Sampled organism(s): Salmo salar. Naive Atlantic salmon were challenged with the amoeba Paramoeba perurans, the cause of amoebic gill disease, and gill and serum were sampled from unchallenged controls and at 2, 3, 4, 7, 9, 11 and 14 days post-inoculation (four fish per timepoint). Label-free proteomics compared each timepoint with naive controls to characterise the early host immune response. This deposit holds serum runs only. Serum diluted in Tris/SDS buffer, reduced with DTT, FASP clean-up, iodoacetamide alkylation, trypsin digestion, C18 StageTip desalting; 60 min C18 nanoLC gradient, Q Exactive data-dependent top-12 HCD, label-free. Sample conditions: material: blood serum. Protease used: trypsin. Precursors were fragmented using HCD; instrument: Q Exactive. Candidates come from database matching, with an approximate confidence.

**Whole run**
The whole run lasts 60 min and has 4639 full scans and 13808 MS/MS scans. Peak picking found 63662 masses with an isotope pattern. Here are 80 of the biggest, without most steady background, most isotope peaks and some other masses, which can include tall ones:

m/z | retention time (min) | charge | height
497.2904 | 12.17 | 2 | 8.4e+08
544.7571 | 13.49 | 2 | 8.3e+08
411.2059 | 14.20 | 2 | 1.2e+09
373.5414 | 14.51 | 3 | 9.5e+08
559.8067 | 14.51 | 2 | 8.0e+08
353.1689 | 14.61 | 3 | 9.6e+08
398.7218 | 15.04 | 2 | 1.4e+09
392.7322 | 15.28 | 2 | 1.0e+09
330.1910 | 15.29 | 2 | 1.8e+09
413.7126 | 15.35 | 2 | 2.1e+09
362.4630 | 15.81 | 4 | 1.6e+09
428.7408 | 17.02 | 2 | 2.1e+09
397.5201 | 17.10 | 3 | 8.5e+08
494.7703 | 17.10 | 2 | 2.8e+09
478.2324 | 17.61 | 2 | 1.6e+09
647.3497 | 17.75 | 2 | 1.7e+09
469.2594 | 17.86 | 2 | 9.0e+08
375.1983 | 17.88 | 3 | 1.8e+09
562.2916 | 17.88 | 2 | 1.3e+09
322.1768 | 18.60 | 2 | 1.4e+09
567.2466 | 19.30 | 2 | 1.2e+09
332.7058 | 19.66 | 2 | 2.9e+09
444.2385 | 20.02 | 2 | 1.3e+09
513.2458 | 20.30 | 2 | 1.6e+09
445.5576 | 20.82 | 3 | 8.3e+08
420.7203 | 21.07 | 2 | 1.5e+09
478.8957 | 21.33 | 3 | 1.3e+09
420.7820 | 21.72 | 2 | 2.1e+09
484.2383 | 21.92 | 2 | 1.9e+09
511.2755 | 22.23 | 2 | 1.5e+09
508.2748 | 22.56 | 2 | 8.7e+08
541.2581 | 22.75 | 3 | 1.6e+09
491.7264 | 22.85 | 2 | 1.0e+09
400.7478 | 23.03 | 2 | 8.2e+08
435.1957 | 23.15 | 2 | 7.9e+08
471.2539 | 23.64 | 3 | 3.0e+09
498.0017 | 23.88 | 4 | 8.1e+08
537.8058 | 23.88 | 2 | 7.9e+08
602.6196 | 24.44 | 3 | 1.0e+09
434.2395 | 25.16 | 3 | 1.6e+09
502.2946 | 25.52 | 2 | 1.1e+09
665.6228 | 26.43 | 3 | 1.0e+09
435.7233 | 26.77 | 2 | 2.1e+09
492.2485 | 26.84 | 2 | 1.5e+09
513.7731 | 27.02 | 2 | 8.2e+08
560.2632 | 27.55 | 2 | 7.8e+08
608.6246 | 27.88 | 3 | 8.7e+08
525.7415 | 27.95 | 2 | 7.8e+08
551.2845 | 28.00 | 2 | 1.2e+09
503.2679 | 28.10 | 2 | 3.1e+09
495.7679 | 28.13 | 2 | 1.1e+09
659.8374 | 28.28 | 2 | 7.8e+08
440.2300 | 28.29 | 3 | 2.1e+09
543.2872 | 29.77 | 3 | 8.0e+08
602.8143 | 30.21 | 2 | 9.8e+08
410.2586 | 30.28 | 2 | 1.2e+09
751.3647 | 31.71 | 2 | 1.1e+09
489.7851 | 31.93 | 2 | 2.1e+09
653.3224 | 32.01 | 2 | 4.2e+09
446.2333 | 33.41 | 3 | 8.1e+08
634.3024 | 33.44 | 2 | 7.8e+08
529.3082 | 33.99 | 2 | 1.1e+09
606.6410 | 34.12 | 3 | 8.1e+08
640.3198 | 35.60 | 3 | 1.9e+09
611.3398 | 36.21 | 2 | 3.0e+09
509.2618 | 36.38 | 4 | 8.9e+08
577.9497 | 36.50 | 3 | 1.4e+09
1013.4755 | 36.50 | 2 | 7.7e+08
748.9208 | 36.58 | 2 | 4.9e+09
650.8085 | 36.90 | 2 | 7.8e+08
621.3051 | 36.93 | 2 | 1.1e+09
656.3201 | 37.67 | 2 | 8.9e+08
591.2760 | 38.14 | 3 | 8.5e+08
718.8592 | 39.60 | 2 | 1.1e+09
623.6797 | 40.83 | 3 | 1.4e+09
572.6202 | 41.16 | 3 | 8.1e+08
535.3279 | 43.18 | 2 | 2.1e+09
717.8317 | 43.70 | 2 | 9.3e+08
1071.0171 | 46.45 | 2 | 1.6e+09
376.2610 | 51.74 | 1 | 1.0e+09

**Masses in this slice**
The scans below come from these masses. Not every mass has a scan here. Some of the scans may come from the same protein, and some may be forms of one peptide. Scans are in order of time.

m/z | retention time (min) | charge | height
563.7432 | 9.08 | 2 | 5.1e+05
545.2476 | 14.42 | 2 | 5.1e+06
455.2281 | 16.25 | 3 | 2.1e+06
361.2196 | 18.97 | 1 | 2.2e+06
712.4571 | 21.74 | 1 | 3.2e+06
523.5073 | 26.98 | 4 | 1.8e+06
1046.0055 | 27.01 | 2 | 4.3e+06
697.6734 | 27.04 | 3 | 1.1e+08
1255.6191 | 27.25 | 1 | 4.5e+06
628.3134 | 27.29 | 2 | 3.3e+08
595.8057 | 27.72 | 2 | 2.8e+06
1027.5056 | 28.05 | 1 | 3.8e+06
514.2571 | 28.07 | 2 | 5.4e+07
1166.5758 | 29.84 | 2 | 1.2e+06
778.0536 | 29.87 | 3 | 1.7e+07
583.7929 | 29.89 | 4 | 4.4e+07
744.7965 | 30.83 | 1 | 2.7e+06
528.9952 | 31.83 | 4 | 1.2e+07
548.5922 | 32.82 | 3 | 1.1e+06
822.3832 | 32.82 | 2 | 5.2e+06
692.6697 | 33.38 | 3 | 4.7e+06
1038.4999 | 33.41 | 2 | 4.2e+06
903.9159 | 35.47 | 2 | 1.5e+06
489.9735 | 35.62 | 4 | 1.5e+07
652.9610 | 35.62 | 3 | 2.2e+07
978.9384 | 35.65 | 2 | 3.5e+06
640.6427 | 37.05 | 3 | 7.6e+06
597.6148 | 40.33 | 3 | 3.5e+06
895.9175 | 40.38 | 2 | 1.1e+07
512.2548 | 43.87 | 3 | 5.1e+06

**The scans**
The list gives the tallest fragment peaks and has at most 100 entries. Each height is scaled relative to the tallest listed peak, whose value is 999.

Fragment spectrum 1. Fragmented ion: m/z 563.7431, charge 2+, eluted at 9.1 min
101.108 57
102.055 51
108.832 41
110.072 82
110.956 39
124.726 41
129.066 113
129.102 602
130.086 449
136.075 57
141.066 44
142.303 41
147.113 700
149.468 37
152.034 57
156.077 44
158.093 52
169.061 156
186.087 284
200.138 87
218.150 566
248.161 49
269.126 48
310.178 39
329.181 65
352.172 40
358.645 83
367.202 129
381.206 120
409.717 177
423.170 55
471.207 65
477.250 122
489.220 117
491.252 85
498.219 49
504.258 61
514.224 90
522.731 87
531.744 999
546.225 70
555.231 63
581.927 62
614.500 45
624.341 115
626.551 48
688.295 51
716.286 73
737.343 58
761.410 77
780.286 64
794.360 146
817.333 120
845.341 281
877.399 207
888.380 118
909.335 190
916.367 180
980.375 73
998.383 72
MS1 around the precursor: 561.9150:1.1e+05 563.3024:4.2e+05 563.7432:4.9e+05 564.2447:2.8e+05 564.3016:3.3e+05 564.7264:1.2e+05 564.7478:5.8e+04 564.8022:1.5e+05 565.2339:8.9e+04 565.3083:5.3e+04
Fragment assignments:
| m/z | ion |
|---|---|
| 147.113 | y1 +K |
| 218.150 | y2 +A |
| 498.219 | y4 +E[Cation:Na]E |
| 737.343 | y7 +PAA |
| 794.360 | y8 +G |
| 471.207 | y9++ +M[Oxidation] |
| 186.087 | b2 +GQ |
| 780.286 | b8 |
| 909.335 | b9 +E |
| 980.375 | b10 +A |
| 129.102 | y1-H2O |
| 130.086 | y1-NH3 |
| 200.138 | y2-H2O |
| 329.181 | y3-H2O |
| 877.399 | y9-CH4SO |
| 169.061 | b2-NH3 |
| 269.126 | b3-CH4SO |
| 845.341 | b9-CH4SO |
| 158.093 | a2 |
| 531.744 | prec-CH4SO++ |
| 555.231 | prec-NH3++ |
| 101.108 | Imm-K |
| 102.055 | Imm-E |
Proposed peptide: GQM[Oxidation]GPAAEEAK with a sodium ion in place of a proton (+21.982 Da); the site is not settled
P(correct): 90%

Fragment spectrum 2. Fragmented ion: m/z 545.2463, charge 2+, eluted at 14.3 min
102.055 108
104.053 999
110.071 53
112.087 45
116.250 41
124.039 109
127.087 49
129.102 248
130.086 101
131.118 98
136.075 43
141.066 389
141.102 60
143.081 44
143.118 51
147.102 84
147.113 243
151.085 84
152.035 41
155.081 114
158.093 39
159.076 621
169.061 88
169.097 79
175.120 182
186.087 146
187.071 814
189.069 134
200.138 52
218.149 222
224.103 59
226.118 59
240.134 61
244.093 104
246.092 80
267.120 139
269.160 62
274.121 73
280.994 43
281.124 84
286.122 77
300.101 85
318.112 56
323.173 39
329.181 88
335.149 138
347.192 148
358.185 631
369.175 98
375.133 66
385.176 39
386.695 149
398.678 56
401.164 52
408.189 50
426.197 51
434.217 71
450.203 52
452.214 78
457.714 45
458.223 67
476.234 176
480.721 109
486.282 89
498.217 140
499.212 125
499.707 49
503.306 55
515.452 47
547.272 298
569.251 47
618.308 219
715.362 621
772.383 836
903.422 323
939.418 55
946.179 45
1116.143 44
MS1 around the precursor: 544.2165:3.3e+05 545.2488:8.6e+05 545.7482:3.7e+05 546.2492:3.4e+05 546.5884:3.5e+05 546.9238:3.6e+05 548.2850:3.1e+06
Fragment assignments:
| m/z | ion |
|---|---|
| 147.113 | y1 +K |
| 218.149 | y2 +A |
| 347.192 | y3 +E |
| 476.234 | y4 +E |
| 547.272 | y5 +A |
| 618.308 | y6 +A |
| 715.362 | y7 +P |
| 358.185 | y7++ |
| 772.383 | y8 +G |
| 386.695 | y8++ |
| 903.422 | y9 +M |
| 452.214 | y9++ |
| 187.071 | b2 +GQ[Deamidated] |
| 318.112 | b3 +M |
| 375.133 | b4 +G |
| 129.102 | y1-H2O |
| 130.086 | y1-NH3 |
| 200.138 | y2-H2O |
| 329.181 | y3-H2O |
| 458.223 | y4-H2O |
| 169.061 | b2-H2O |
| 300.101 | b3-H2O |
| 159.076 | a2 |
| 127.087 | internal GP-CO |
| 141.102 | internal PA-CO |
| 143.081 | internal AA |
| 155.081 | internal GP |
| 169.097 | internal PA |
| 189.069 | internal MG |
| 226.118 | internal GPA |
| 240.134 | internal PAA |
| 286.122 | internal MGP |
| 369.175 | internal PAAE |
| 401.164 | internal AAEE |
| 498.217 | internal PAAEE |
| 102.055 | Imm-E |
| 104.053 | Imm-M |
Proposed peptide: GQ[Deamidated]MGPAAEEAK
P(correct): 98%

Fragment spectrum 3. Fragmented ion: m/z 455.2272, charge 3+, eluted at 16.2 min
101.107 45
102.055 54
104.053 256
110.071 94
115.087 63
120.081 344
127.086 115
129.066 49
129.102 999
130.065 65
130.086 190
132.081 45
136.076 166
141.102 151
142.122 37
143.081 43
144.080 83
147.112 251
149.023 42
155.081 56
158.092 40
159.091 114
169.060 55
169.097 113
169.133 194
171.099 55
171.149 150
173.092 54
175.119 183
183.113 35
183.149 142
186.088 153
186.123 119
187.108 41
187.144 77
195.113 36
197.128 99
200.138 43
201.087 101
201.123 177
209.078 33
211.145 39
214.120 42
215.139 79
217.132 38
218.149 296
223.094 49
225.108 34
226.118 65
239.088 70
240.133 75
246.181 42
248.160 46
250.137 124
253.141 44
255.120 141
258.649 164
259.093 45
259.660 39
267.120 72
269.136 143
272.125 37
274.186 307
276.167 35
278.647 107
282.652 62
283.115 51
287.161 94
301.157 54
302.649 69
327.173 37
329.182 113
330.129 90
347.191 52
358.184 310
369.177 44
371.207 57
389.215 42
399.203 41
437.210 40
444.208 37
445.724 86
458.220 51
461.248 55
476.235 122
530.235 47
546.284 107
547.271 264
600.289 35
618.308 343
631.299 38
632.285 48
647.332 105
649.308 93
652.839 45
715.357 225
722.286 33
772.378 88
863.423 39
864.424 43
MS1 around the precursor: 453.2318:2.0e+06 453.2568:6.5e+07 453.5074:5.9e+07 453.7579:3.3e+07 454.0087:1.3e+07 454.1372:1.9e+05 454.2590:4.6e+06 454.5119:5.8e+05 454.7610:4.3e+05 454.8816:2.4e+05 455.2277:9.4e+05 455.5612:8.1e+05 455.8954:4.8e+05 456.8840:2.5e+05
Against scan 2, this peptide measures about 274.18 Da heavier. Recurring here: scan 2's y2, y3, y4, y5, y6, y7, y7++ and y8. Moved by the same mass: that scan's b2 to 461.248 (b4 here), b4 to 649.308 (b6 here).
Fragment assignments:
| m/z | ion |
|---|---|
| 147.112 | y1 +K |
| 218.149 | y2 +A |
| 347.191 | y3 +E |
| 476.235 | y4 +E |
| 547.271 | y5 +A |
| 618.308 | y6 +A |
| 715.357 | y7 +P |
| 358.184 | y7++ |
| 772.378 | y8 +G |
| 276.167 | b2 +FK |
| 461.248 | b4 +GQ |
| 649.308 | b6 +MG |
| 129.102 | y1-H2O |
| 130.086 | y1-NH3 |
| 200.138 | y2-H2O |
| 201.123 | y2-NH3 |
| 329.182 | y3-H2O |
| 458.220 | y4-H2O |
| 600.289 | y6-H2O |
| 158.092 | b3-H2O++ |
| 631.299 | b6-H2O |
| 632.285 | b6-NH3 |
| 226.118 | internal GPA |
| 240.133 | internal PAA |
| 272.125 | internal AAE |
| 330.129 | internal AEE |
| 369.177 | internal PAAE |
| 101.107 | Imm-K |
| 102.055 | Imm-E |
| 104.053 | Imm-M |
| 120.081 | Imm-F |
Proposed peptide: FKGQMGPAAEEAK
P(correct): 99%

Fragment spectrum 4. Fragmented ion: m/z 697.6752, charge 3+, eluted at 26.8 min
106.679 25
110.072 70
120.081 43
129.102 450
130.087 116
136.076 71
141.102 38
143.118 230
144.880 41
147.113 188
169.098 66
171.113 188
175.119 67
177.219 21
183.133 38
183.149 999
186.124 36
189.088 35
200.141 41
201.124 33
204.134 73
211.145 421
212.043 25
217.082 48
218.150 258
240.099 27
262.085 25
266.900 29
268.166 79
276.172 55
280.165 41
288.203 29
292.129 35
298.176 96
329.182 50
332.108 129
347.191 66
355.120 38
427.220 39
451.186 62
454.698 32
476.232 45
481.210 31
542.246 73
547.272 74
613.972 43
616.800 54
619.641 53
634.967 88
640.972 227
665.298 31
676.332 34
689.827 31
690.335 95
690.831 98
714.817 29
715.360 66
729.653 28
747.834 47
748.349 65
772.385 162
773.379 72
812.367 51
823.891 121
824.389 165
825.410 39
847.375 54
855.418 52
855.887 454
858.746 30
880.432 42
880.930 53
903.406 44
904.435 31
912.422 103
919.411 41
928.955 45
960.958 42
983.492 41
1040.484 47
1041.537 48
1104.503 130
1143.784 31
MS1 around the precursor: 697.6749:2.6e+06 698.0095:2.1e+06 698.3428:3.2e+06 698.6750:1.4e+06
Relative to scan 3, the neutral mass is about 727.34 Da heavier. Shared peaks include that scan's y1, y2, y3, y4, y5, y7 and y8.
Fragment assignments:
| m/z | ion |
|---|---|
| 147.113 | y1 +K |
| 218.150 | y2 +A |
| 347.191 | y3 +E |
| 476.232 | y4 +E |
| 547.272 | y5 +A |
| 715.360 | y7 +PA |
| 772.385 | y8 +G |
| 919.411 | y9 +M[Oxidation] |
| 1104.503 | y11 +GQ |
| 616.800 | y12++ +K |
| 690.335 | y13++ +F |
| 812.367 | y15++ +ED |
| 855.887 | y16++ +S |
| 912.422 | y17++ +L |
| 960.958 | y18++ +P |
| 640.972 | y18+++ |
| 171.113 | b2 +VA |
| 268.166 | b3 +P |
| 129.102 | y1-H2O |
| 130.087 | y1-NH3 |
| 200.141 | y2-H2O |
| 201.124 | y2-NH3 |
| 329.182 | y3-H2O |
| 855.418 | y9-CH4SO |
| 823.891 | y16-CH4SO++ |
| 847.375 | y16-NH3++ |
| 880.432 | y17-CH4SO++ |
| 928.955 | y18-CH4SO++ |
| 143.118 | a2 |
| 280.165 | internal PLS-H2O |
| 298.176 | internal PLS |
| 332.108 | internal SED |
| 427.220 | internal PLSE |
| 542.246 | internal PLSED |
| 120.081 | Imm-F |
| 690.831 | y13++ M+1 |
| 824.389 | y16-CH4SO++ M+1 |
| 880.930 | y17-CH4SO++ M+1 |
Proposed peptide: VAPLSEDFKGQM[Oxidation]GPAAEEAK
P(correct): 99%

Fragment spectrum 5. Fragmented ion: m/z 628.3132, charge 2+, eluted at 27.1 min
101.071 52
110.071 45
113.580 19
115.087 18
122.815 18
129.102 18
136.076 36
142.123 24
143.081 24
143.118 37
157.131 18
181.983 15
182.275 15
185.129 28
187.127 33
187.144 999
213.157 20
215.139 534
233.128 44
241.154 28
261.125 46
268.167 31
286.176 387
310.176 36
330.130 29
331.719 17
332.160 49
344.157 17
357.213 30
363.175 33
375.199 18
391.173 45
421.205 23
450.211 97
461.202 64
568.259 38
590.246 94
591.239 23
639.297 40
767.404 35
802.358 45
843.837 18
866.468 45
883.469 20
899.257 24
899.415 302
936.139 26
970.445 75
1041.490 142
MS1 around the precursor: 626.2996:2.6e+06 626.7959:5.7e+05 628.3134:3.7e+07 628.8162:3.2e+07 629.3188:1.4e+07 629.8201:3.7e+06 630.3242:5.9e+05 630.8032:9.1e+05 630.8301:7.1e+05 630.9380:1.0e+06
Fragment assignments:
| m/z | ion |
|---|---|
| 310.176 | y2 +YK |
| 568.259 | y4 +EE |
| 639.297 | y5 +A |
| 802.358 | y6 +Y |
| 899.415 | y7 +P |
| 450.211 | y7++ |
| 970.445 | y8 +A |
| 1041.490 | y9 +A |
| 215.139 | b2 +TL |
| 286.176 | b3 +A |
| 357.213 | b4 +A |
| 129.102 | y1-H2O |
| 421.205 | y3-H2O |
| 268.167 | b3-H2O |
| 187.144 | a2 |
| 115.087 | internal AA-CO |
| 143.081 | internal AA |
| 185.129 | internal LA |
| 233.128 | internal PY-CO |
| 261.125 | internal PY |
| 330.130 | internal AEE |
| 332.160 | internal APY |
| 461.202 | internal PYAE |
| 590.246 | internal PYAEE |
| 136.076 | Imm-Y |
Proposed peptide: TLAAPYAEEYK
P(correct): 99%

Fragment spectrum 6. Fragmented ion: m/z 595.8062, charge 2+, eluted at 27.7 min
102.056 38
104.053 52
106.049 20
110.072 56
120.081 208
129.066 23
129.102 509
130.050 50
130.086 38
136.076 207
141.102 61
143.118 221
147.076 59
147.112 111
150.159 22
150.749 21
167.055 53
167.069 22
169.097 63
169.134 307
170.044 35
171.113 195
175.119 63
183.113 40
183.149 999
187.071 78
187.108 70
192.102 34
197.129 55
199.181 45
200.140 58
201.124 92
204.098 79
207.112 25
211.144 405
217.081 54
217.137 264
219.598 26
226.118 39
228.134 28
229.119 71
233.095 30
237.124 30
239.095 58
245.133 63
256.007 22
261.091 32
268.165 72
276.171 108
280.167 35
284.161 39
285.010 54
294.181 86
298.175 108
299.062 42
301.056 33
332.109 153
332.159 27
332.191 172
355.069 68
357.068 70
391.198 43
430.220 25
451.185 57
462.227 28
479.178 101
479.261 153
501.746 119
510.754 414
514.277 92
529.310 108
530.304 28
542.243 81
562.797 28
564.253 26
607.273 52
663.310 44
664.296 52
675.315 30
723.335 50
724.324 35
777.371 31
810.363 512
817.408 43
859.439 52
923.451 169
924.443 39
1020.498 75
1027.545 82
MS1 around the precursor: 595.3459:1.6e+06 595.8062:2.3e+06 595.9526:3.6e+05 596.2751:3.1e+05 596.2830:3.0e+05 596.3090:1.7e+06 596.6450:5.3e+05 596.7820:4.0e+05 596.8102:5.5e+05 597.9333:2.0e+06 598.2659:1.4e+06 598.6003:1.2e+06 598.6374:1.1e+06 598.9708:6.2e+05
Against scan 4, the neutral mass is about 900.41 Da lighter. Recurring here: that scan's b2 and b3. Moved by the same mass, divided by the ion's charge: that scan's y11 to 204.098 (y2 here), y17++ to 462.227 (y8++ here), y18++ to 510.754 (y9++ here).
Fragment assignments:
| m/z | ion |
|---|---|
| 147.076 | y1 +Q |
| 204.098 | y2 +G |
| 332.191 | y3 +K |
| 479.261 | y4 +F |
| 723.335 | y6 +ED |
| 810.363 | y7 +S |
| 923.451 | y8 +L |
| 462.227 | y8++ |
| 1020.498 | y9 +P |
| 510.754 | y9++ |
| 171.113 | b2 +VA |
| 268.165 | b3 +P |
| 129.066 | y1-H2O |
| 130.050 | y1-NH3 |
| 187.071 | y2-NH3 |
| 501.746 | y9-H2O++ |
| 143.118 | a2 |
| 280.167 | internal PLS-H2O |
| 298.175 | internal PLS |
| 332.109 | internal SED |
| 391.198 | internal DFK |
| 479.178 | internal SEDF |
| 542.243 | internal PLSED |
| 102.056 | Imm-E |
| 120.081 | Imm-F |
Proposed peptide: VAPLSEDFKGQ
P(correct): 99%

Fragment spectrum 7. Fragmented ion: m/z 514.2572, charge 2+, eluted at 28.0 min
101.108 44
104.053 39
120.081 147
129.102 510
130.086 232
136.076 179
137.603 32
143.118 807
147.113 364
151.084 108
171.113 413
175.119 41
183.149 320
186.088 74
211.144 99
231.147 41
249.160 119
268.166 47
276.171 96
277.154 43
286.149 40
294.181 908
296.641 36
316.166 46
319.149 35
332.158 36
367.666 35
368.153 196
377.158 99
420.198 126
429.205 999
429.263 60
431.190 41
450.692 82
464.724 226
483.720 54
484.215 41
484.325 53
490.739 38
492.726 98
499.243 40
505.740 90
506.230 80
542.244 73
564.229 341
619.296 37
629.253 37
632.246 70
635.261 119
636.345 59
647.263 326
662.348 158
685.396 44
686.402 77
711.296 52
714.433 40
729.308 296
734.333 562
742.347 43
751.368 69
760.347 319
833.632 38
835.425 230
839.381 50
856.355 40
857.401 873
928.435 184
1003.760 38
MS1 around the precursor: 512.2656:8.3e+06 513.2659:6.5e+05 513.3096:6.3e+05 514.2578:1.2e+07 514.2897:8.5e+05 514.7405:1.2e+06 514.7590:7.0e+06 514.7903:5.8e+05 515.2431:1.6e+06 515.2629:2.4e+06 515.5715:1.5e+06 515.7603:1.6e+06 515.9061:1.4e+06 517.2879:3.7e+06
Relative to scan 6, this peptide measures about 163.10 Da lighter. Shared peaks include scan 6's b2 and b3. Shifted by that mass, divided by the ion's charge: scan 6's y7 to 647.263 (y5 here), y8 to 760.347 (y6 here), y9 to 857.401 (y7 here), y9++ to 429.205 (y7++ here).
Fragment assignments:
| m/z | ion |
|---|---|
| 147.113 | y1 +K |
| 294.181 | y2 +F |
| 431.190 | y3 +D[Cation:Na] |
| 647.263 | y5 +SE |
| 760.347 | y6 +L |
| 857.401 | y7 +P |
| 429.205 | y7++ |
| 928.435 | y8 +A |
| 464.724 | y8++ |
| 171.113 | b2 +VA |
| 268.166 | b3 +P |
| 734.333 | b7 |
| 129.102 | y1-H2O |
| 130.086 | y1-NH3 |
| 276.171 | y2-H2O |
| 277.154 | y2-NH3 |
| 629.253 | y5-H2O |
| 420.198 | y7-H2O++ |
| 143.118 | a2 |
| 505.740 | prec-NH3++ |
| 183.149 | internal PL-CO |
| 211.144 | internal PL |
| 564.229 | internal PLSED[Cation:Na] |
| 711.296 | internal PLSED[Cation:Na]F |
| 101.108 | Imm-K |
| 120.081 | Imm-F |
Proposed peptide: VAPLSEDFK with a sodium ion in place of a proton (+21.982 Da); the site is not settled
P(correct): 90%

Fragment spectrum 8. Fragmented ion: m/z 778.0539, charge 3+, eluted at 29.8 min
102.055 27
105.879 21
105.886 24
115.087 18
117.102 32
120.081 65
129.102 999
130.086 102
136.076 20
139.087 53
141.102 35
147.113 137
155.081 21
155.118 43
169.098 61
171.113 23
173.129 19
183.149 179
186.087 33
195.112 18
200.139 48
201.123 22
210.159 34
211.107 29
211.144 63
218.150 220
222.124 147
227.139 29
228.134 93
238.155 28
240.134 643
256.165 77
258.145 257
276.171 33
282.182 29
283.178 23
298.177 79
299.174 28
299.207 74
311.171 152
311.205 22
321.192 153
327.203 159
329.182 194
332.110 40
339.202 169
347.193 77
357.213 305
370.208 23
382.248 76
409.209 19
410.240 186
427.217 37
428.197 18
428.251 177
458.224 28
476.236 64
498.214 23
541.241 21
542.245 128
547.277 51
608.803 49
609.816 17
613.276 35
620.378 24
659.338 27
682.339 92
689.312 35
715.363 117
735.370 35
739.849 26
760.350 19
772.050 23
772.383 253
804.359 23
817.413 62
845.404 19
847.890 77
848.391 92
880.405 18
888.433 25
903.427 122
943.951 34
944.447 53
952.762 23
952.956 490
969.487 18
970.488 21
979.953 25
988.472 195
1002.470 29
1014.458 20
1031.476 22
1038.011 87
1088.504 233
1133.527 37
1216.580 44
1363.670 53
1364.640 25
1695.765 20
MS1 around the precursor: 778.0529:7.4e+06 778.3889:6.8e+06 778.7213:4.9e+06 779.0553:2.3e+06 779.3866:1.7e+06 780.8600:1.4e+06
Against scan 3, the neutral mass is about 968.48 Da heavier. Shared peaks include that scan's y1, y2, y3, y4, y5, y7 and y8.
Fragment assignments:
| m/z | ion |
|---|---|
| 147.113 | y1 +K |
| 218.150 | y2 +A |
| 347.193 | y3 +E |
| 476.236 | y4 +E |
| 547.277 | y5 +A |
| 715.363 | y7 +PA |
| 772.383 | y8 +G |
| 903.427 | y9 +M |
| 1031.476 | y10 +Q |
| 1088.504 | y11 +G |
| 608.803 | y12++ +K |
| 1363.670 | y13 +F |
| 682.339 | y13++ |
| 739.849 | y14++ +D |
| 847.890 | y16++ +SE |
| 952.956 | y18++ +PL |
| 988.472 | y19++ +A |
| 1038.011 | y20++ +V |
| 258.145 | b2 +EK |
| 357.213 | b3 +V |
| 428.251 | b4 +A |
| 969.487 | b9 |
| 129.102 | y1-H2O |
| 130.086 | y1-NH3 |
| 200.139 | y2-H2O |
| 201.123 | y2-NH3 |
| 329.182 | y3-H2O |
| 458.224 | y4-H2O |
| 1014.458 | y10-NH3 |
| 943.951 | y18-H2O++ |
| 944.447 | y18-NH3++ |
| 979.953 | y19-NH3++ |
| 240.134 | b2-H2O |
| 339.202 | b3-H2O |
| 410.240 | b4-H2O |
| 620.378 | b6-H2O |
| 102.055 | a1 |
| 772.050 | prec-H2O+++ |
| 141.102 | internal AP-CO |
| 155.081 | internal GP |
| 169.098 | internal AP |
| 171.113 | internal VA |
| 183.149 | internal PL-CO |
| 186.087 | internal GQ |
| 211.144 | internal PL |
| 276.171 | internal FK |
| 282.182 | internal APL |
| 298.177 | internal PLS |
| 299.207 | internal KVA |
| 332.110 | internal SED |
| 427.217 | internal PLSE |
| 542.245 | internal PLSED |
| 689.312 | internal PLSEDF |
| 120.081 | Imm-F |
| 848.391 | y16++ M+1 |
| 970.488 | b9 M+1 |
Proposed peptide: EKVAPLSEDFKGQMGPAAEEAK
P(correct): 99%

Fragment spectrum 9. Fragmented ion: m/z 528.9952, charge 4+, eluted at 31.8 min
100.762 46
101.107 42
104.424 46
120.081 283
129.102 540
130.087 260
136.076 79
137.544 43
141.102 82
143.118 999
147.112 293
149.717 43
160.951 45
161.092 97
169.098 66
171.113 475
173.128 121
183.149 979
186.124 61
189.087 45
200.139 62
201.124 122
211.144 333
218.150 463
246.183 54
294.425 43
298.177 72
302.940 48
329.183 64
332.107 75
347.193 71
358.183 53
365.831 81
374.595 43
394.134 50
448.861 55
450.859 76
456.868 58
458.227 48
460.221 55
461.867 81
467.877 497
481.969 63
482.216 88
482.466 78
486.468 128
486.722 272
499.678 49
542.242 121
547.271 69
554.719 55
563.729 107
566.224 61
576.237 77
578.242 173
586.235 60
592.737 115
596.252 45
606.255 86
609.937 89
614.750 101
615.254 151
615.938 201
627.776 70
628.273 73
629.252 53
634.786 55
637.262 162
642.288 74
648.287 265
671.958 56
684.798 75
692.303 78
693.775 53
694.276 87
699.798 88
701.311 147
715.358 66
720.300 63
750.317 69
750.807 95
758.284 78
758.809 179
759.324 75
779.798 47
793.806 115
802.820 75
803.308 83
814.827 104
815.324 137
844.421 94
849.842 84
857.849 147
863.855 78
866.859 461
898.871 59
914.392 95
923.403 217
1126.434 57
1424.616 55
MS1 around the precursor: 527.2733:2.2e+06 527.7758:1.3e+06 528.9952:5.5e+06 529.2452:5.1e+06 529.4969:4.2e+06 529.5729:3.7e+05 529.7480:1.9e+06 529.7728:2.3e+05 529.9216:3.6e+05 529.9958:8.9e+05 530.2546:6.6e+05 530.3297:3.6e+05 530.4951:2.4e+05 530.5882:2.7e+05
Fragment assignments: nothing assigned
Proposed peptide: no peptide assigned

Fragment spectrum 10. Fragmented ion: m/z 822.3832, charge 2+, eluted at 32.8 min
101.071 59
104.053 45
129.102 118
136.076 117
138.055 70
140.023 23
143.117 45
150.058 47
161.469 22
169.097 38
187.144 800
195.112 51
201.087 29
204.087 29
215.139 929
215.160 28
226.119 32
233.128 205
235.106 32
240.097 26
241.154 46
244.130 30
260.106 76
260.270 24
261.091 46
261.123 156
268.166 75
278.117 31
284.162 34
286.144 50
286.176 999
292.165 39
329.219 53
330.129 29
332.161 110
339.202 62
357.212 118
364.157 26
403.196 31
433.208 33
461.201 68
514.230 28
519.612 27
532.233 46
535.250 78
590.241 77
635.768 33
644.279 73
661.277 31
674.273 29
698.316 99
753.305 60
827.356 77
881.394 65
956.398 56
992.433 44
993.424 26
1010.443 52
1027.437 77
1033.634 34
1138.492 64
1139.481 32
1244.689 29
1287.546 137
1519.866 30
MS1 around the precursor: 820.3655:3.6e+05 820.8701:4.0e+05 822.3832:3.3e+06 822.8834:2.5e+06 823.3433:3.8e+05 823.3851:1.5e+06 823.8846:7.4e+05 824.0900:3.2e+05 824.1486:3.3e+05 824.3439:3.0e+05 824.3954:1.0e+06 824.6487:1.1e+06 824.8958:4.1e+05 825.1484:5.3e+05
Against scan 5, this peptide measures about 388.14 Da heavier. Shared peaks include scan 5's b2, b3 and b4. Shifted by that mass, divided by the ion's charge: scan 5's y2 to 698.316 (y5 here), y4 to 956.398 (y7 here), y5 to 1027.437 (y8 here), y7 to 1287.546 (y10 here), y7++ to 644.279 (y10++ here).
Fragment assignments:
| m/z | ion |
|---|---|
| 150.058 | y1 +M |
| 278.117 | y2 +Q |
| 535.250 | y4 +KE |
| 698.316 | y5 +Y |
| 827.356 | y6 +E |
| 956.398 | y7 +E |
| 1027.437 | y8 +A |
| 1287.546 | y10 +PY |
| 644.279 | y10++ |
| 215.139 | b2 +TL |
| 286.176 | b3 +A |
| 357.212 | b4 +A |
| 260.106 | y2-H2O |
| 261.091 | y2-NH3 |
| 635.768 | y10-NH3++ |
| 268.166 | b3-H2O |
| 339.202 | b4-H2O |
| 187.144 | a2 |
| 329.219 | a4 |
| 169.097 | internal AP |
| 201.087 | internal AE |
| 233.128 | internal PY-CO |
| 235.106 | internal YA |
| 261.123 | internal PY |
| 292.165 | internal YK |
| 330.129 | internal AEE |
| 332.161 | internal APY |
| 403.196 | internal AAPY |
| 461.201 | internal PYAE |
| 590.241 | internal PYAEE |
| 753.305 | internal PYAEEY |
| 101.071 | Imm-Q |
| 104.053 | Imm-M |
| 136.076 | Imm-Y |
Proposed peptide: TLAAPYAEEYKEQM
P(correct): 99%

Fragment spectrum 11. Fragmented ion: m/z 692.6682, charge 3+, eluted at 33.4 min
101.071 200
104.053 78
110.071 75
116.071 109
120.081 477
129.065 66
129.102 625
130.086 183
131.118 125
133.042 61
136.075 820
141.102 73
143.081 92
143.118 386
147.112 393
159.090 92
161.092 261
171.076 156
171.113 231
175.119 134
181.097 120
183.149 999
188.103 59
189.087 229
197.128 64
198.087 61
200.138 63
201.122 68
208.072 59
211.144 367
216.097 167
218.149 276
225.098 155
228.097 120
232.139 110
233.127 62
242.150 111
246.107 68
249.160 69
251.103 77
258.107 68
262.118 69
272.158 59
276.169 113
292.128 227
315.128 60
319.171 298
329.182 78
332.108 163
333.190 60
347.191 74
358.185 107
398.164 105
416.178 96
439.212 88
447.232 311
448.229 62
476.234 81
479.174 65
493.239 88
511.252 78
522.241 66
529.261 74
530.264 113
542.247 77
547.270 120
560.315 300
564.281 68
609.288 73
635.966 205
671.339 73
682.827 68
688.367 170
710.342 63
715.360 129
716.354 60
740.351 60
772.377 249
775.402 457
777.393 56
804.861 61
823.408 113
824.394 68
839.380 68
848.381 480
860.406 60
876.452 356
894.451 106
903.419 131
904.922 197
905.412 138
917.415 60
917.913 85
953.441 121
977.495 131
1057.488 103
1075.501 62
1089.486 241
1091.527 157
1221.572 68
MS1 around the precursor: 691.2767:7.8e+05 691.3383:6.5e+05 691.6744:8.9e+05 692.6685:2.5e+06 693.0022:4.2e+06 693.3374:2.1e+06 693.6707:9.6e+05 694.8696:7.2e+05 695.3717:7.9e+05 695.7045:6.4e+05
Compared with scan 2, the neutral mass is about 986.50 Da heavier. Shared peaks include scan 2's y2, y3, y4, y5, y7, y7++, y8 and y9.
Fragment assignments:
| m/z | ion |
|---|---|
| 147.112 | y1 +K |
| 218.149 | y2 +A |
| 347.191 | y3 +E |
| 476.234 | y4 +E |
| 547.270 | y5 +A |
| 715.360 | y7 +PA |
| 358.185 | y7++ |
| 772.377 | y8 +G |
| 903.419 | y9 +M |
| 1089.486 | y11 +GQ[Deamidated] |
| 609.288 | y12++ +K |
| 682.827 | y13++ +F |
| 804.861 | y15++ +ED |
| 848.381 | y16++ +S |
| 904.922 | y17++ +L |
| 953.441 | y18++ +P |
| 635.966 | y18+++ |
| 171.113 | b2 +VA |
| 129.102 | y1-H2O |
| 130.086 | y1-NH3 |
| 200.138 | y2-H2O |
| 201.122 | y2-NH3 |
| 329.182 | y3-H2O |
| 529.261 | y5-H2O |
| 839.380 | y16-H2O++ |
| 143.118 | a2 |
| 332.108 | internal SED |
| 333.190 | internal FKG |
| 479.174 | internal SEDF |
| 542.247 | internal PLSED |
| 104.053 | Imm-M |
| 120.081 | Imm-F |
Proposed peptide: VAPLSEDFKGQ[Deamidated]MGPAAEEAK
P(correct): 95%

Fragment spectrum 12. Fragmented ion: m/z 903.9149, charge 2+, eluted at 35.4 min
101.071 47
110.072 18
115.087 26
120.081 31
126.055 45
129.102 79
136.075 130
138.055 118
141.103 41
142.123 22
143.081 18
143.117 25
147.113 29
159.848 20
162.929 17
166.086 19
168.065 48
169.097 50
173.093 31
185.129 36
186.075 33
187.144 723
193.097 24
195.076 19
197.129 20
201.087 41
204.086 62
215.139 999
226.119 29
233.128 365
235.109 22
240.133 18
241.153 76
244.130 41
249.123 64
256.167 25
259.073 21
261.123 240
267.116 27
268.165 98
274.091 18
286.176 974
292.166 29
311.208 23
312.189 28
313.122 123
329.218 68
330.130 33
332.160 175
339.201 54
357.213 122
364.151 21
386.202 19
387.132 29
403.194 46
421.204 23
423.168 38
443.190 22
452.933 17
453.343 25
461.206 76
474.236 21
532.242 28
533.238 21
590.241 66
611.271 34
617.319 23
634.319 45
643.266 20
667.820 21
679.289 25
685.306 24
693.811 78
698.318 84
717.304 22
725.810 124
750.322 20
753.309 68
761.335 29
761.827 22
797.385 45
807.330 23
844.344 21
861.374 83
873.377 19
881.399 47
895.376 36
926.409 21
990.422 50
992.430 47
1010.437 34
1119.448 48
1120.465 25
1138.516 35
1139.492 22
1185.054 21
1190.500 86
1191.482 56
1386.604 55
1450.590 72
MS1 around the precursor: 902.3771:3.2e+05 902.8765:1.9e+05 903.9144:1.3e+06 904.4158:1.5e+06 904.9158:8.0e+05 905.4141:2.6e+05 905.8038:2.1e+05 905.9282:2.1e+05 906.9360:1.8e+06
Against scan 10, this peptide measures about 163.06 Da heavier. The peaks in common include that scan's b2, b3 and b4. Moved by the same mass: that scan's y1 to 313.122 (y2 here), y4 to 698.318 (y5 here), y5 to 861.374 (y6 here), y6 to 990.422 (y7 here), y8 to 1190.500 (y9 here).
Fragment assignments:
| m/z | ion |
|---|---|
| 166.086 | y1 +F |
| 313.122 | y2 +M[Oxidation] |
| 698.318 | y5 +KEQ |
| 861.374 | y6 +Y |
| 990.422 | y7 +E |
| 1190.500 | y9 +AE |
| 725.810 | y11++ +PY |
| 761.335 | y12++ +A |
| 215.139 | b2 +TL |
| 286.176 | b3 +A |
| 357.213 | b4 +A |
| 249.123 | y2-CH4SO |
| 423.168 | y3-H2O |
| 634.319 | y5-CH4SO |
| 797.385 | y6-CH4SO |
| 844.344 | y6-NH3 |
| 693.811 | y11-CH4SO++ |
| 717.304 | y11-NH3++ |
| 197.129 | b2-H2O |
| 268.165 | b3-H2O |
| 339.201 | b4-H2O |
| 187.144 | a2 |
| 329.218 | a4 |
| 115.087 | internal AA-CO |
| 141.103 | internal AP-CO |
| 143.081 | internal AA |
| 169.097 | internal AP |
| 173.093 | internal AE-CO |
| 185.129 | internal LA |
| 201.087 | internal AE |
| 233.128 | internal PY-CO |
| 235.109 | internal YA |
| 240.133 | internal AAP |
| 256.167 | internal LAA |
| 261.123 | internal PY |
| 292.166 | internal YK |
| 330.130 | internal AEE |
| 332.160 | internal APY |
| 364.151 | internal YAE |
| 386.202 | internal KEQ |
| 403.194 | internal AAPY |
| 421.204 | internal EYK |
| 461.206 | internal PYAE |
| 533.238 | internal KEQM[Oxidation] |
| 590.241 | internal PYAEE |
| 753.309 | internal PYAEEY |
| 101.071 | Imm-Q |
| 120.081 | Imm-F |
| 136.075 | Imm-Y |
Proposed peptide: TLAAPYAEEYKEQM[Oxidation]F
P(correct): 99%

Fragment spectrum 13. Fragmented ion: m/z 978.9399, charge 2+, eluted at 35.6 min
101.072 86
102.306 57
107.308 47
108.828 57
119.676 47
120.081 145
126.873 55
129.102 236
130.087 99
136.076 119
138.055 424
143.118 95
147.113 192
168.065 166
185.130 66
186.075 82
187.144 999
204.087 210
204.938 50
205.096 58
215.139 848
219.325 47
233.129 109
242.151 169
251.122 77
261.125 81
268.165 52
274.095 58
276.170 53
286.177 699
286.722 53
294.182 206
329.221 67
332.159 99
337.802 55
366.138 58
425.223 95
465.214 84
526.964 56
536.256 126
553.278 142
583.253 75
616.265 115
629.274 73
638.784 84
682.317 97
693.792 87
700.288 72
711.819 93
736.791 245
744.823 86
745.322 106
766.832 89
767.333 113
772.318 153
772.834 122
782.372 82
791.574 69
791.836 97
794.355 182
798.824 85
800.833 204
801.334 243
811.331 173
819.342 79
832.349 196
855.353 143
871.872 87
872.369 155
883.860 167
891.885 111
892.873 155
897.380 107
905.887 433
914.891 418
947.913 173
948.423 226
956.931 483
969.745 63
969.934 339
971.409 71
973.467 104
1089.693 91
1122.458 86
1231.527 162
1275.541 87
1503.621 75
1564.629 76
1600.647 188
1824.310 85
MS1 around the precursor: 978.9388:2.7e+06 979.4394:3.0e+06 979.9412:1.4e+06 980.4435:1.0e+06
Relative to scan 10, the neutral mass is about 313.11 Da heavier. Recurring here: that scan's b2 and b3. Moved by the same mass, divided by the ion's charge: that scan's y10 to 1600.647 (y12 here), y10++ to 800.833 (y12++ here).
Fragment assignments:
| m/z | ion |
|---|---|
| 147.113 | y1 +K |
| 294.182 | y2 +F |
| 425.223 | y3 +M |
| 553.278 | y4 +Q |
| 682.317 | y5 +E |
| 973.467 | y7 +YK |
| 1503.621 | y11 |
| 1600.647 | y12 +P |
| 800.833 | y12++ |
| 871.872 | y14++ +AA |
| 215.139 | b2 +TL |
| 286.177 | b3 +A |
| 855.353 | b8 |
| 1275.541 | b11 +EYK |
| 766.832 | b13++ +EQ |
| 832.349 | b14++ +M |
| 905.887 | b15++ +F |
| 129.102 | y1-H2O |
| 130.087 | y1-NH3 |
| 276.170 | y2-H2O |
| 536.256 | y4-NH3 |
| 791.836 | y12-H2O++ |
| 268.165 | b3-H2O |
| 629.274 | b11-H2O++ |
| 693.792 | b12-H2O++ |
| 897.380 | b15-NH3++ |
| 187.144 | a2 |
| 969.934 | prec-H2O++ |
| 185.130 | internal LA |
| 233.129 | internal PY-CO |
| 261.125 | internal PY |
| 332.159 | internal APY |
| 101.072 | Imm-Q |
| 120.081 | Imm-F |
| 136.076 | Imm-Y |
| 767.333 | b13++ M+1 |
| 801.334 | y12++ M+1 |
| 872.369 | y14++ M+1 |
Proposed peptide: TLAAPYAEEYKEQMFK with a calcium ion in place of two protons (+37.947 Da); the site is not settled
P(correct): 90%

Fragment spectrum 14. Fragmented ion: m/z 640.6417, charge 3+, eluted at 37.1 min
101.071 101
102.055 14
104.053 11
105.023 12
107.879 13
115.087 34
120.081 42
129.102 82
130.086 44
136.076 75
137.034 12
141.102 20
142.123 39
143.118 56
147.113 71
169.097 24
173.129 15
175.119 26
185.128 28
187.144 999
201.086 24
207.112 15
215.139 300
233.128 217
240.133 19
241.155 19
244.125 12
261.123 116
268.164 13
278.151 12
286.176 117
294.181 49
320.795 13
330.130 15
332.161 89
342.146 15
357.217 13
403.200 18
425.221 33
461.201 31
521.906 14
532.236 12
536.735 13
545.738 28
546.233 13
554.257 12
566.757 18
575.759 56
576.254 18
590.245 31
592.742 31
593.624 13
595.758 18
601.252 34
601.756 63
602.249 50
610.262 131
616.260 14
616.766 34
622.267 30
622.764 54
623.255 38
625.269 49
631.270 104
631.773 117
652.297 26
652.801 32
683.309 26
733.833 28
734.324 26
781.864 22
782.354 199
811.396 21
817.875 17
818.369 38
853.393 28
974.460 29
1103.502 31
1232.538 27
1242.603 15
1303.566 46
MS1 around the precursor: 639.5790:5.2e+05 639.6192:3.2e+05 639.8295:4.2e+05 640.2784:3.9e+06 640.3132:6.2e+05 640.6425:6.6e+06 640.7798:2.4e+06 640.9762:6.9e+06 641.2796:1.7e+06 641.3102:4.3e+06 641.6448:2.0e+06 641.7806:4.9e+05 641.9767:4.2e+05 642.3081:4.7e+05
Against scan 13, the neutral mass is about 36.96 Da lighter. Shared peaks include that scan's b2, b3, y1, y2 and y3. Shifted by that mass, divided by the ion's charge: scan 13's y12++ to 782.354, y14++ to 853.393.
Fragment assignments:
| m/z | ion |
|---|---|
| 147.113 | y1 +K |
| 294.181 | y2 +F |
| 425.221 | y3 +M |
| 554.257 | y4 +Q[Deamidated] |
| 683.309 | y5 +E |
| 811.396 | y6 +K |
| 974.460 | y7 +Y |
| 1103.502 | y8 +E |
| 1232.538 | y9 +E |
| 1303.566 | y10 +A |
| 652.297 | y10++ |
| 733.833 | y11++ +Y |
| 782.354 | y12++ +P |
| 817.875 | y13++ +A |
| 853.393 | y14++ +A |
| 215.139 | b2 +TL |
| 286.176 | b3 +A |
| 357.217 | b4 +A |
| 129.102 | y1-H2O |
| 130.086 | y1-NH3 |
| 268.164 | b3-H2O |
| 187.144 | a2 |
| 141.102 | internal AP-CO |
| 169.097 | internal AP |
| 185.128 | internal LA |
| 201.086 | internal AE |
| 233.128 | internal PY-CO |
| 240.133 | internal AAP |
| 261.123 | internal PY |
| 330.130 | internal AEE |
| 332.161 | internal APY |
| 403.200 | internal AAPY |
| 461.201 | internal PYAE |
| 590.245 | internal PYAEE |
| 102.055 | Imm-E |
| 104.053 | Imm-M |
| 120.081 | Imm-F |
| 136.076 | Imm-Y |
| 652.801 | y10++ M+1 |
Proposed peptide: TLAAPYAEEYKEQ[Deamidated]MFK
P(correct): 99%

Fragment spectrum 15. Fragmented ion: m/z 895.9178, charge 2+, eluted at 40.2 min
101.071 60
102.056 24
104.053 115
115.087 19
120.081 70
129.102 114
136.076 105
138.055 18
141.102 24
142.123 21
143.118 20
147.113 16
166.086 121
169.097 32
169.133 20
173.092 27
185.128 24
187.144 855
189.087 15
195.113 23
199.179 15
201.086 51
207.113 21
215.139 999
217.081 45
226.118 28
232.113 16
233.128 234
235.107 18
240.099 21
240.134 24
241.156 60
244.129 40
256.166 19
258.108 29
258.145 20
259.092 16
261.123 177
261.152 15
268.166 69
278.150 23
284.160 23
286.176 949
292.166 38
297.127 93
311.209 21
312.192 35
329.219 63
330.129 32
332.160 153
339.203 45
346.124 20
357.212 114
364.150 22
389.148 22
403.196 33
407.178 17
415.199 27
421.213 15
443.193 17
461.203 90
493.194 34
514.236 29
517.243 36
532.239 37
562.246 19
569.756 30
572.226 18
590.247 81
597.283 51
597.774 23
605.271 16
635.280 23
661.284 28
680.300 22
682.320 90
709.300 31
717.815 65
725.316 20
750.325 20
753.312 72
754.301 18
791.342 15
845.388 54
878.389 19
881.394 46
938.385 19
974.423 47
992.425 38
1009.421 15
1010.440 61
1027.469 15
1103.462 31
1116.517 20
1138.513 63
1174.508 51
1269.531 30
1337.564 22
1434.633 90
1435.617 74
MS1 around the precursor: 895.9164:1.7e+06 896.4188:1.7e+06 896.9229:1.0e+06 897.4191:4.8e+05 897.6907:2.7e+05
Compared with scan 12, the neutral mass is about 15.99 Da lighter. Recurring here: scan 12's b2, b3, b4 and y1. Shifted by that mass: scan 12's y2 to 297.127, y5 to 682.320, y6 to 845.388, y7 to 974.423, y9 to 1174.508.
Fragment assignments:
| m/z | ion |
|---|---|
| 166.086 | y1 +F |
| 297.127 | y2 +M |
| 682.320 | y5 +KEQ |
| 845.388 | y6 +Y |
| 974.423 | y7 +E |
| 1103.462 | y8 +E |
| 1174.508 | y9 +A |
| 1337.564 | y10 +Y |
| 1434.633 | y11 +P |
| 717.815 | y11++ |
| 215.139 | b2 +TL |
| 286.176 | b3 +A |
| 357.212 | b4 +A |
| 709.300 | y11-NH3++ |
| 268.166 | b3-H2O |
| 339.203 | b4-H2O |
| 187.144 | a2 |
| 329.219 | a4 |
| 141.102 | internal AP-CO |
| 169.097 | internal AP |
| 173.092 | internal AE-CO |
| 185.128 | internal LA |
| 201.086 | internal AE |
| 207.113 | internal YA-CO |
| 233.128 | internal PY-CO |
| 235.107 | internal YA |
| 240.099 | internal EQ-H2O |
| 240.134 | internal AAP |
| 256.166 | internal LAA |
| 258.108 | internal EQ |
| 258.145 | internal KE |
| 259.092 | internal EE |
| 261.123 | internal PY |
| 292.166 | internal YK |
| 330.129 | internal AEE |
| 332.160 | internal APY |
| 364.150 | internal YAE |
| 389.148 | internal EQM |
| 403.196 | internal AAPY |
| 461.203 | internal PYAE |
| 493.194 | internal YAEE |
| 517.243 | internal KEQM |
| 590.247 | internal PYAEE |
| 753.312 | internal PYAEEY |
| 101.071 | Imm-Q |
| 102.056 | Imm-E |
| 104.053 | Imm-M |
| 120.081 | Imm-F |
| 136.076 | Imm-Y |
Proposed peptide: TLAAPYAEEYKEQMF
P(correct): 99%

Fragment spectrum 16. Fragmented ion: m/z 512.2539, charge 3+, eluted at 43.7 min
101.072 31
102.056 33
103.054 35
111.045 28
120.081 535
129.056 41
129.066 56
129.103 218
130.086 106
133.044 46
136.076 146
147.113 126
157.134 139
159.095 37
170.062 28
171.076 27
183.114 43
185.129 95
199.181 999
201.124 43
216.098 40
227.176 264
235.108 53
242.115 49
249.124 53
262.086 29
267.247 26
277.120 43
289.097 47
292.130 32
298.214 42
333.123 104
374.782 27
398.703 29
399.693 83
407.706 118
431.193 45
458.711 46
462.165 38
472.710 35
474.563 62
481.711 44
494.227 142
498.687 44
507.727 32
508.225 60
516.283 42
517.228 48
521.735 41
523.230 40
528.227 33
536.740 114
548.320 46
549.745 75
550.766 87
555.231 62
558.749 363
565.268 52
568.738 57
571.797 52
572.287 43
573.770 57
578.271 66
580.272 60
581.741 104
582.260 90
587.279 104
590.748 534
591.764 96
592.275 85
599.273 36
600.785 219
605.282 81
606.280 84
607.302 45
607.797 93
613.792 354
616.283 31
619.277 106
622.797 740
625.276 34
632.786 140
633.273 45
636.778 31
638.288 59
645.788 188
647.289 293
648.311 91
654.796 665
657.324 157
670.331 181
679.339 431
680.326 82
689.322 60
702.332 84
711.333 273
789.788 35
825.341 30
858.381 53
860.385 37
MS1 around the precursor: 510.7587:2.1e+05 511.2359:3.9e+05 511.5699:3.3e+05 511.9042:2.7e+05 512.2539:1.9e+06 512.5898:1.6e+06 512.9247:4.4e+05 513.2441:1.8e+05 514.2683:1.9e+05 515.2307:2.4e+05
Fragment assignments: nothing assigned
Proposed peptide: unknown

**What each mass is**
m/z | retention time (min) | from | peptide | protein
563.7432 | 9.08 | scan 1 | GQM[Oxidation]GPAAEEAK with a sodium ion in place of a proton (+21.982 Da); the site is not settled | Apolipoprotein A-I isoform X1 (A0A1S3NQ06)
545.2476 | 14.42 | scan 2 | GQ[Deamidated]MGPAAEEAK | Apolipoprotein A-I isoform X1 (A0A1S3NQ06)
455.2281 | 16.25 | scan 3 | FKGQMGPAAEEAK | Apolipoprotein A-I isoform X1 (A0A1S3NQ06)
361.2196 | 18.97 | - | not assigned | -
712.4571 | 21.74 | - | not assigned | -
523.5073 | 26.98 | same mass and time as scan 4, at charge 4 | VAPLSEDFKGQM[Oxidation]GPAAEEAK | Apolipoprotein A-I isoform X1 (A0A1S3NQ06)
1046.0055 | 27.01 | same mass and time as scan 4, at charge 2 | VAPLSEDFKGQM[Oxidation]GPAAEEAK | Apolipoprotein A-I isoform X1 (A0A1S3NQ06)
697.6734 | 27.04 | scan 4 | VAPLSEDFKGQM[Oxidation]GPAAEEAK | Apolipoprotein A-I isoform X1 (A0A1S3NQ06)
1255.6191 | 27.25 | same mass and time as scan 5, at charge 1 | TLAAPYAEEYK | Apolipoprotein A-I isoform X1 (A0A1S3NQ06)
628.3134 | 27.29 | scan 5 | TLAAPYAEEYK | Apolipoprotein A-I isoform X1 (A0A1S3NQ06)
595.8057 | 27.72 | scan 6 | VAPLSEDFKGQ | Apolipoprotein A-I isoform X1 (A0A1S3NQ06)
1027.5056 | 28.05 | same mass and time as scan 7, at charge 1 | VAPLSEDFK with a sodium ion in place of a proton (+21.982 Da) (unlocalised) | Apolipoprotein A-I isoform X1 (A0A1S3NQ06)
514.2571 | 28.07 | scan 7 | VAPLSEDFK and a sodium ion in place of a proton (+21.982 Da), position not fixed by the fragments | Apolipoprotein A-I isoform X1 (A0A1S3NQ06)
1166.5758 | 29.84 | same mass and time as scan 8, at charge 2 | EKVAPLSEDFKGQMGPAAEEAK | Apolipoprotein A-I isoform X1 (A0A1S3NQ06)
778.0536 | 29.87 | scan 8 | EKVAPLSEDFKGQMGPAAEEAK | Apolipoprotein A-I isoform X1 (A0A1S3NQ06)
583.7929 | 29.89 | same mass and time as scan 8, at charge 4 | EKVAPLSEDFKGQMGPAAEEAK | Apolipoprotein A-I isoform X1 (A0A1S3NQ06)
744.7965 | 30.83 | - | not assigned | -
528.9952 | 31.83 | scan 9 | not assigned | -
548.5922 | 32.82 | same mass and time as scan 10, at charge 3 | TLAAPYAEEYKEQM | Apolipoprotein A-I isoform X1 (A0A1S3NQ06)
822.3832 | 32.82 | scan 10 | TLAAPYAEEYKEQM | Apolipoprotein A-I isoform X1 (A0A1S3NQ06)
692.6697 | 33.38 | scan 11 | VAPLSEDFKGQ[Deamidated]MGPAAEEAK | Apolipoprotein A-I isoform X1 (A0A1S3NQ06)
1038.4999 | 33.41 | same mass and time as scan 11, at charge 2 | VAPLSEDFKGQ[Deamidated]MGPAAEEAK | Apolipoprotein A-I isoform X1 (A0A1S3NQ06)
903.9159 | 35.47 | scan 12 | TLAAPYAEEYKEQM[Oxidation]F | Apolipoprotein A-I isoform X1 (A0A1S3NQ06)
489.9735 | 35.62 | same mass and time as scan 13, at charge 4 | TLAAPYAEEYKEQMFK plus a calcium ion in place of two protons (+37.947 Da), site not determined | Apolipoprotein A-I isoform X1 (A0A1S3NQ06)
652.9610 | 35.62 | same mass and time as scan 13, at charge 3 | TLAAPYAEEYKEQMFK with a calcium ion in place of two protons (+37.947 Da); the site is not settled | Apolipoprotein A-I isoform X1 (A0A1S3NQ06)
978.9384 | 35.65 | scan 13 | TLAAPYAEEYKEQMFK, carrying a calcium ion in place of two protons (+37.947 Da) at an undetermined site | Apolipoprotein A-I isoform X1 (A0A1S3NQ06)
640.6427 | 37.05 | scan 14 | TLAAPYAEEYKEQ[Deamidated]MFK | Apolipoprotein A-I isoform X1 (A0A1S3NQ06)
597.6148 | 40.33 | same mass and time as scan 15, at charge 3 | TLAAPYAEEYKEQMF | Apolipoprotein A-I isoform X1 (A0A1S3NQ06)
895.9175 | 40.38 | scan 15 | TLAAPYAEEYKEQMF | Apolipoprotein A-I isoform X1 (A0A1S3NQ06)
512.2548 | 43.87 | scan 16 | not assigned | -

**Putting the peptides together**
- Scans 1, 2, 3, 4, 5, 6, 7, 8, 10, 11, 12, 13, 14 and 15: 10 peptides of Apolipoprotein A-I isoform X1 (LOC100136573, A0A1S3NQ06). These scans cover residues 203-218 and 225-246 of its 262 residues.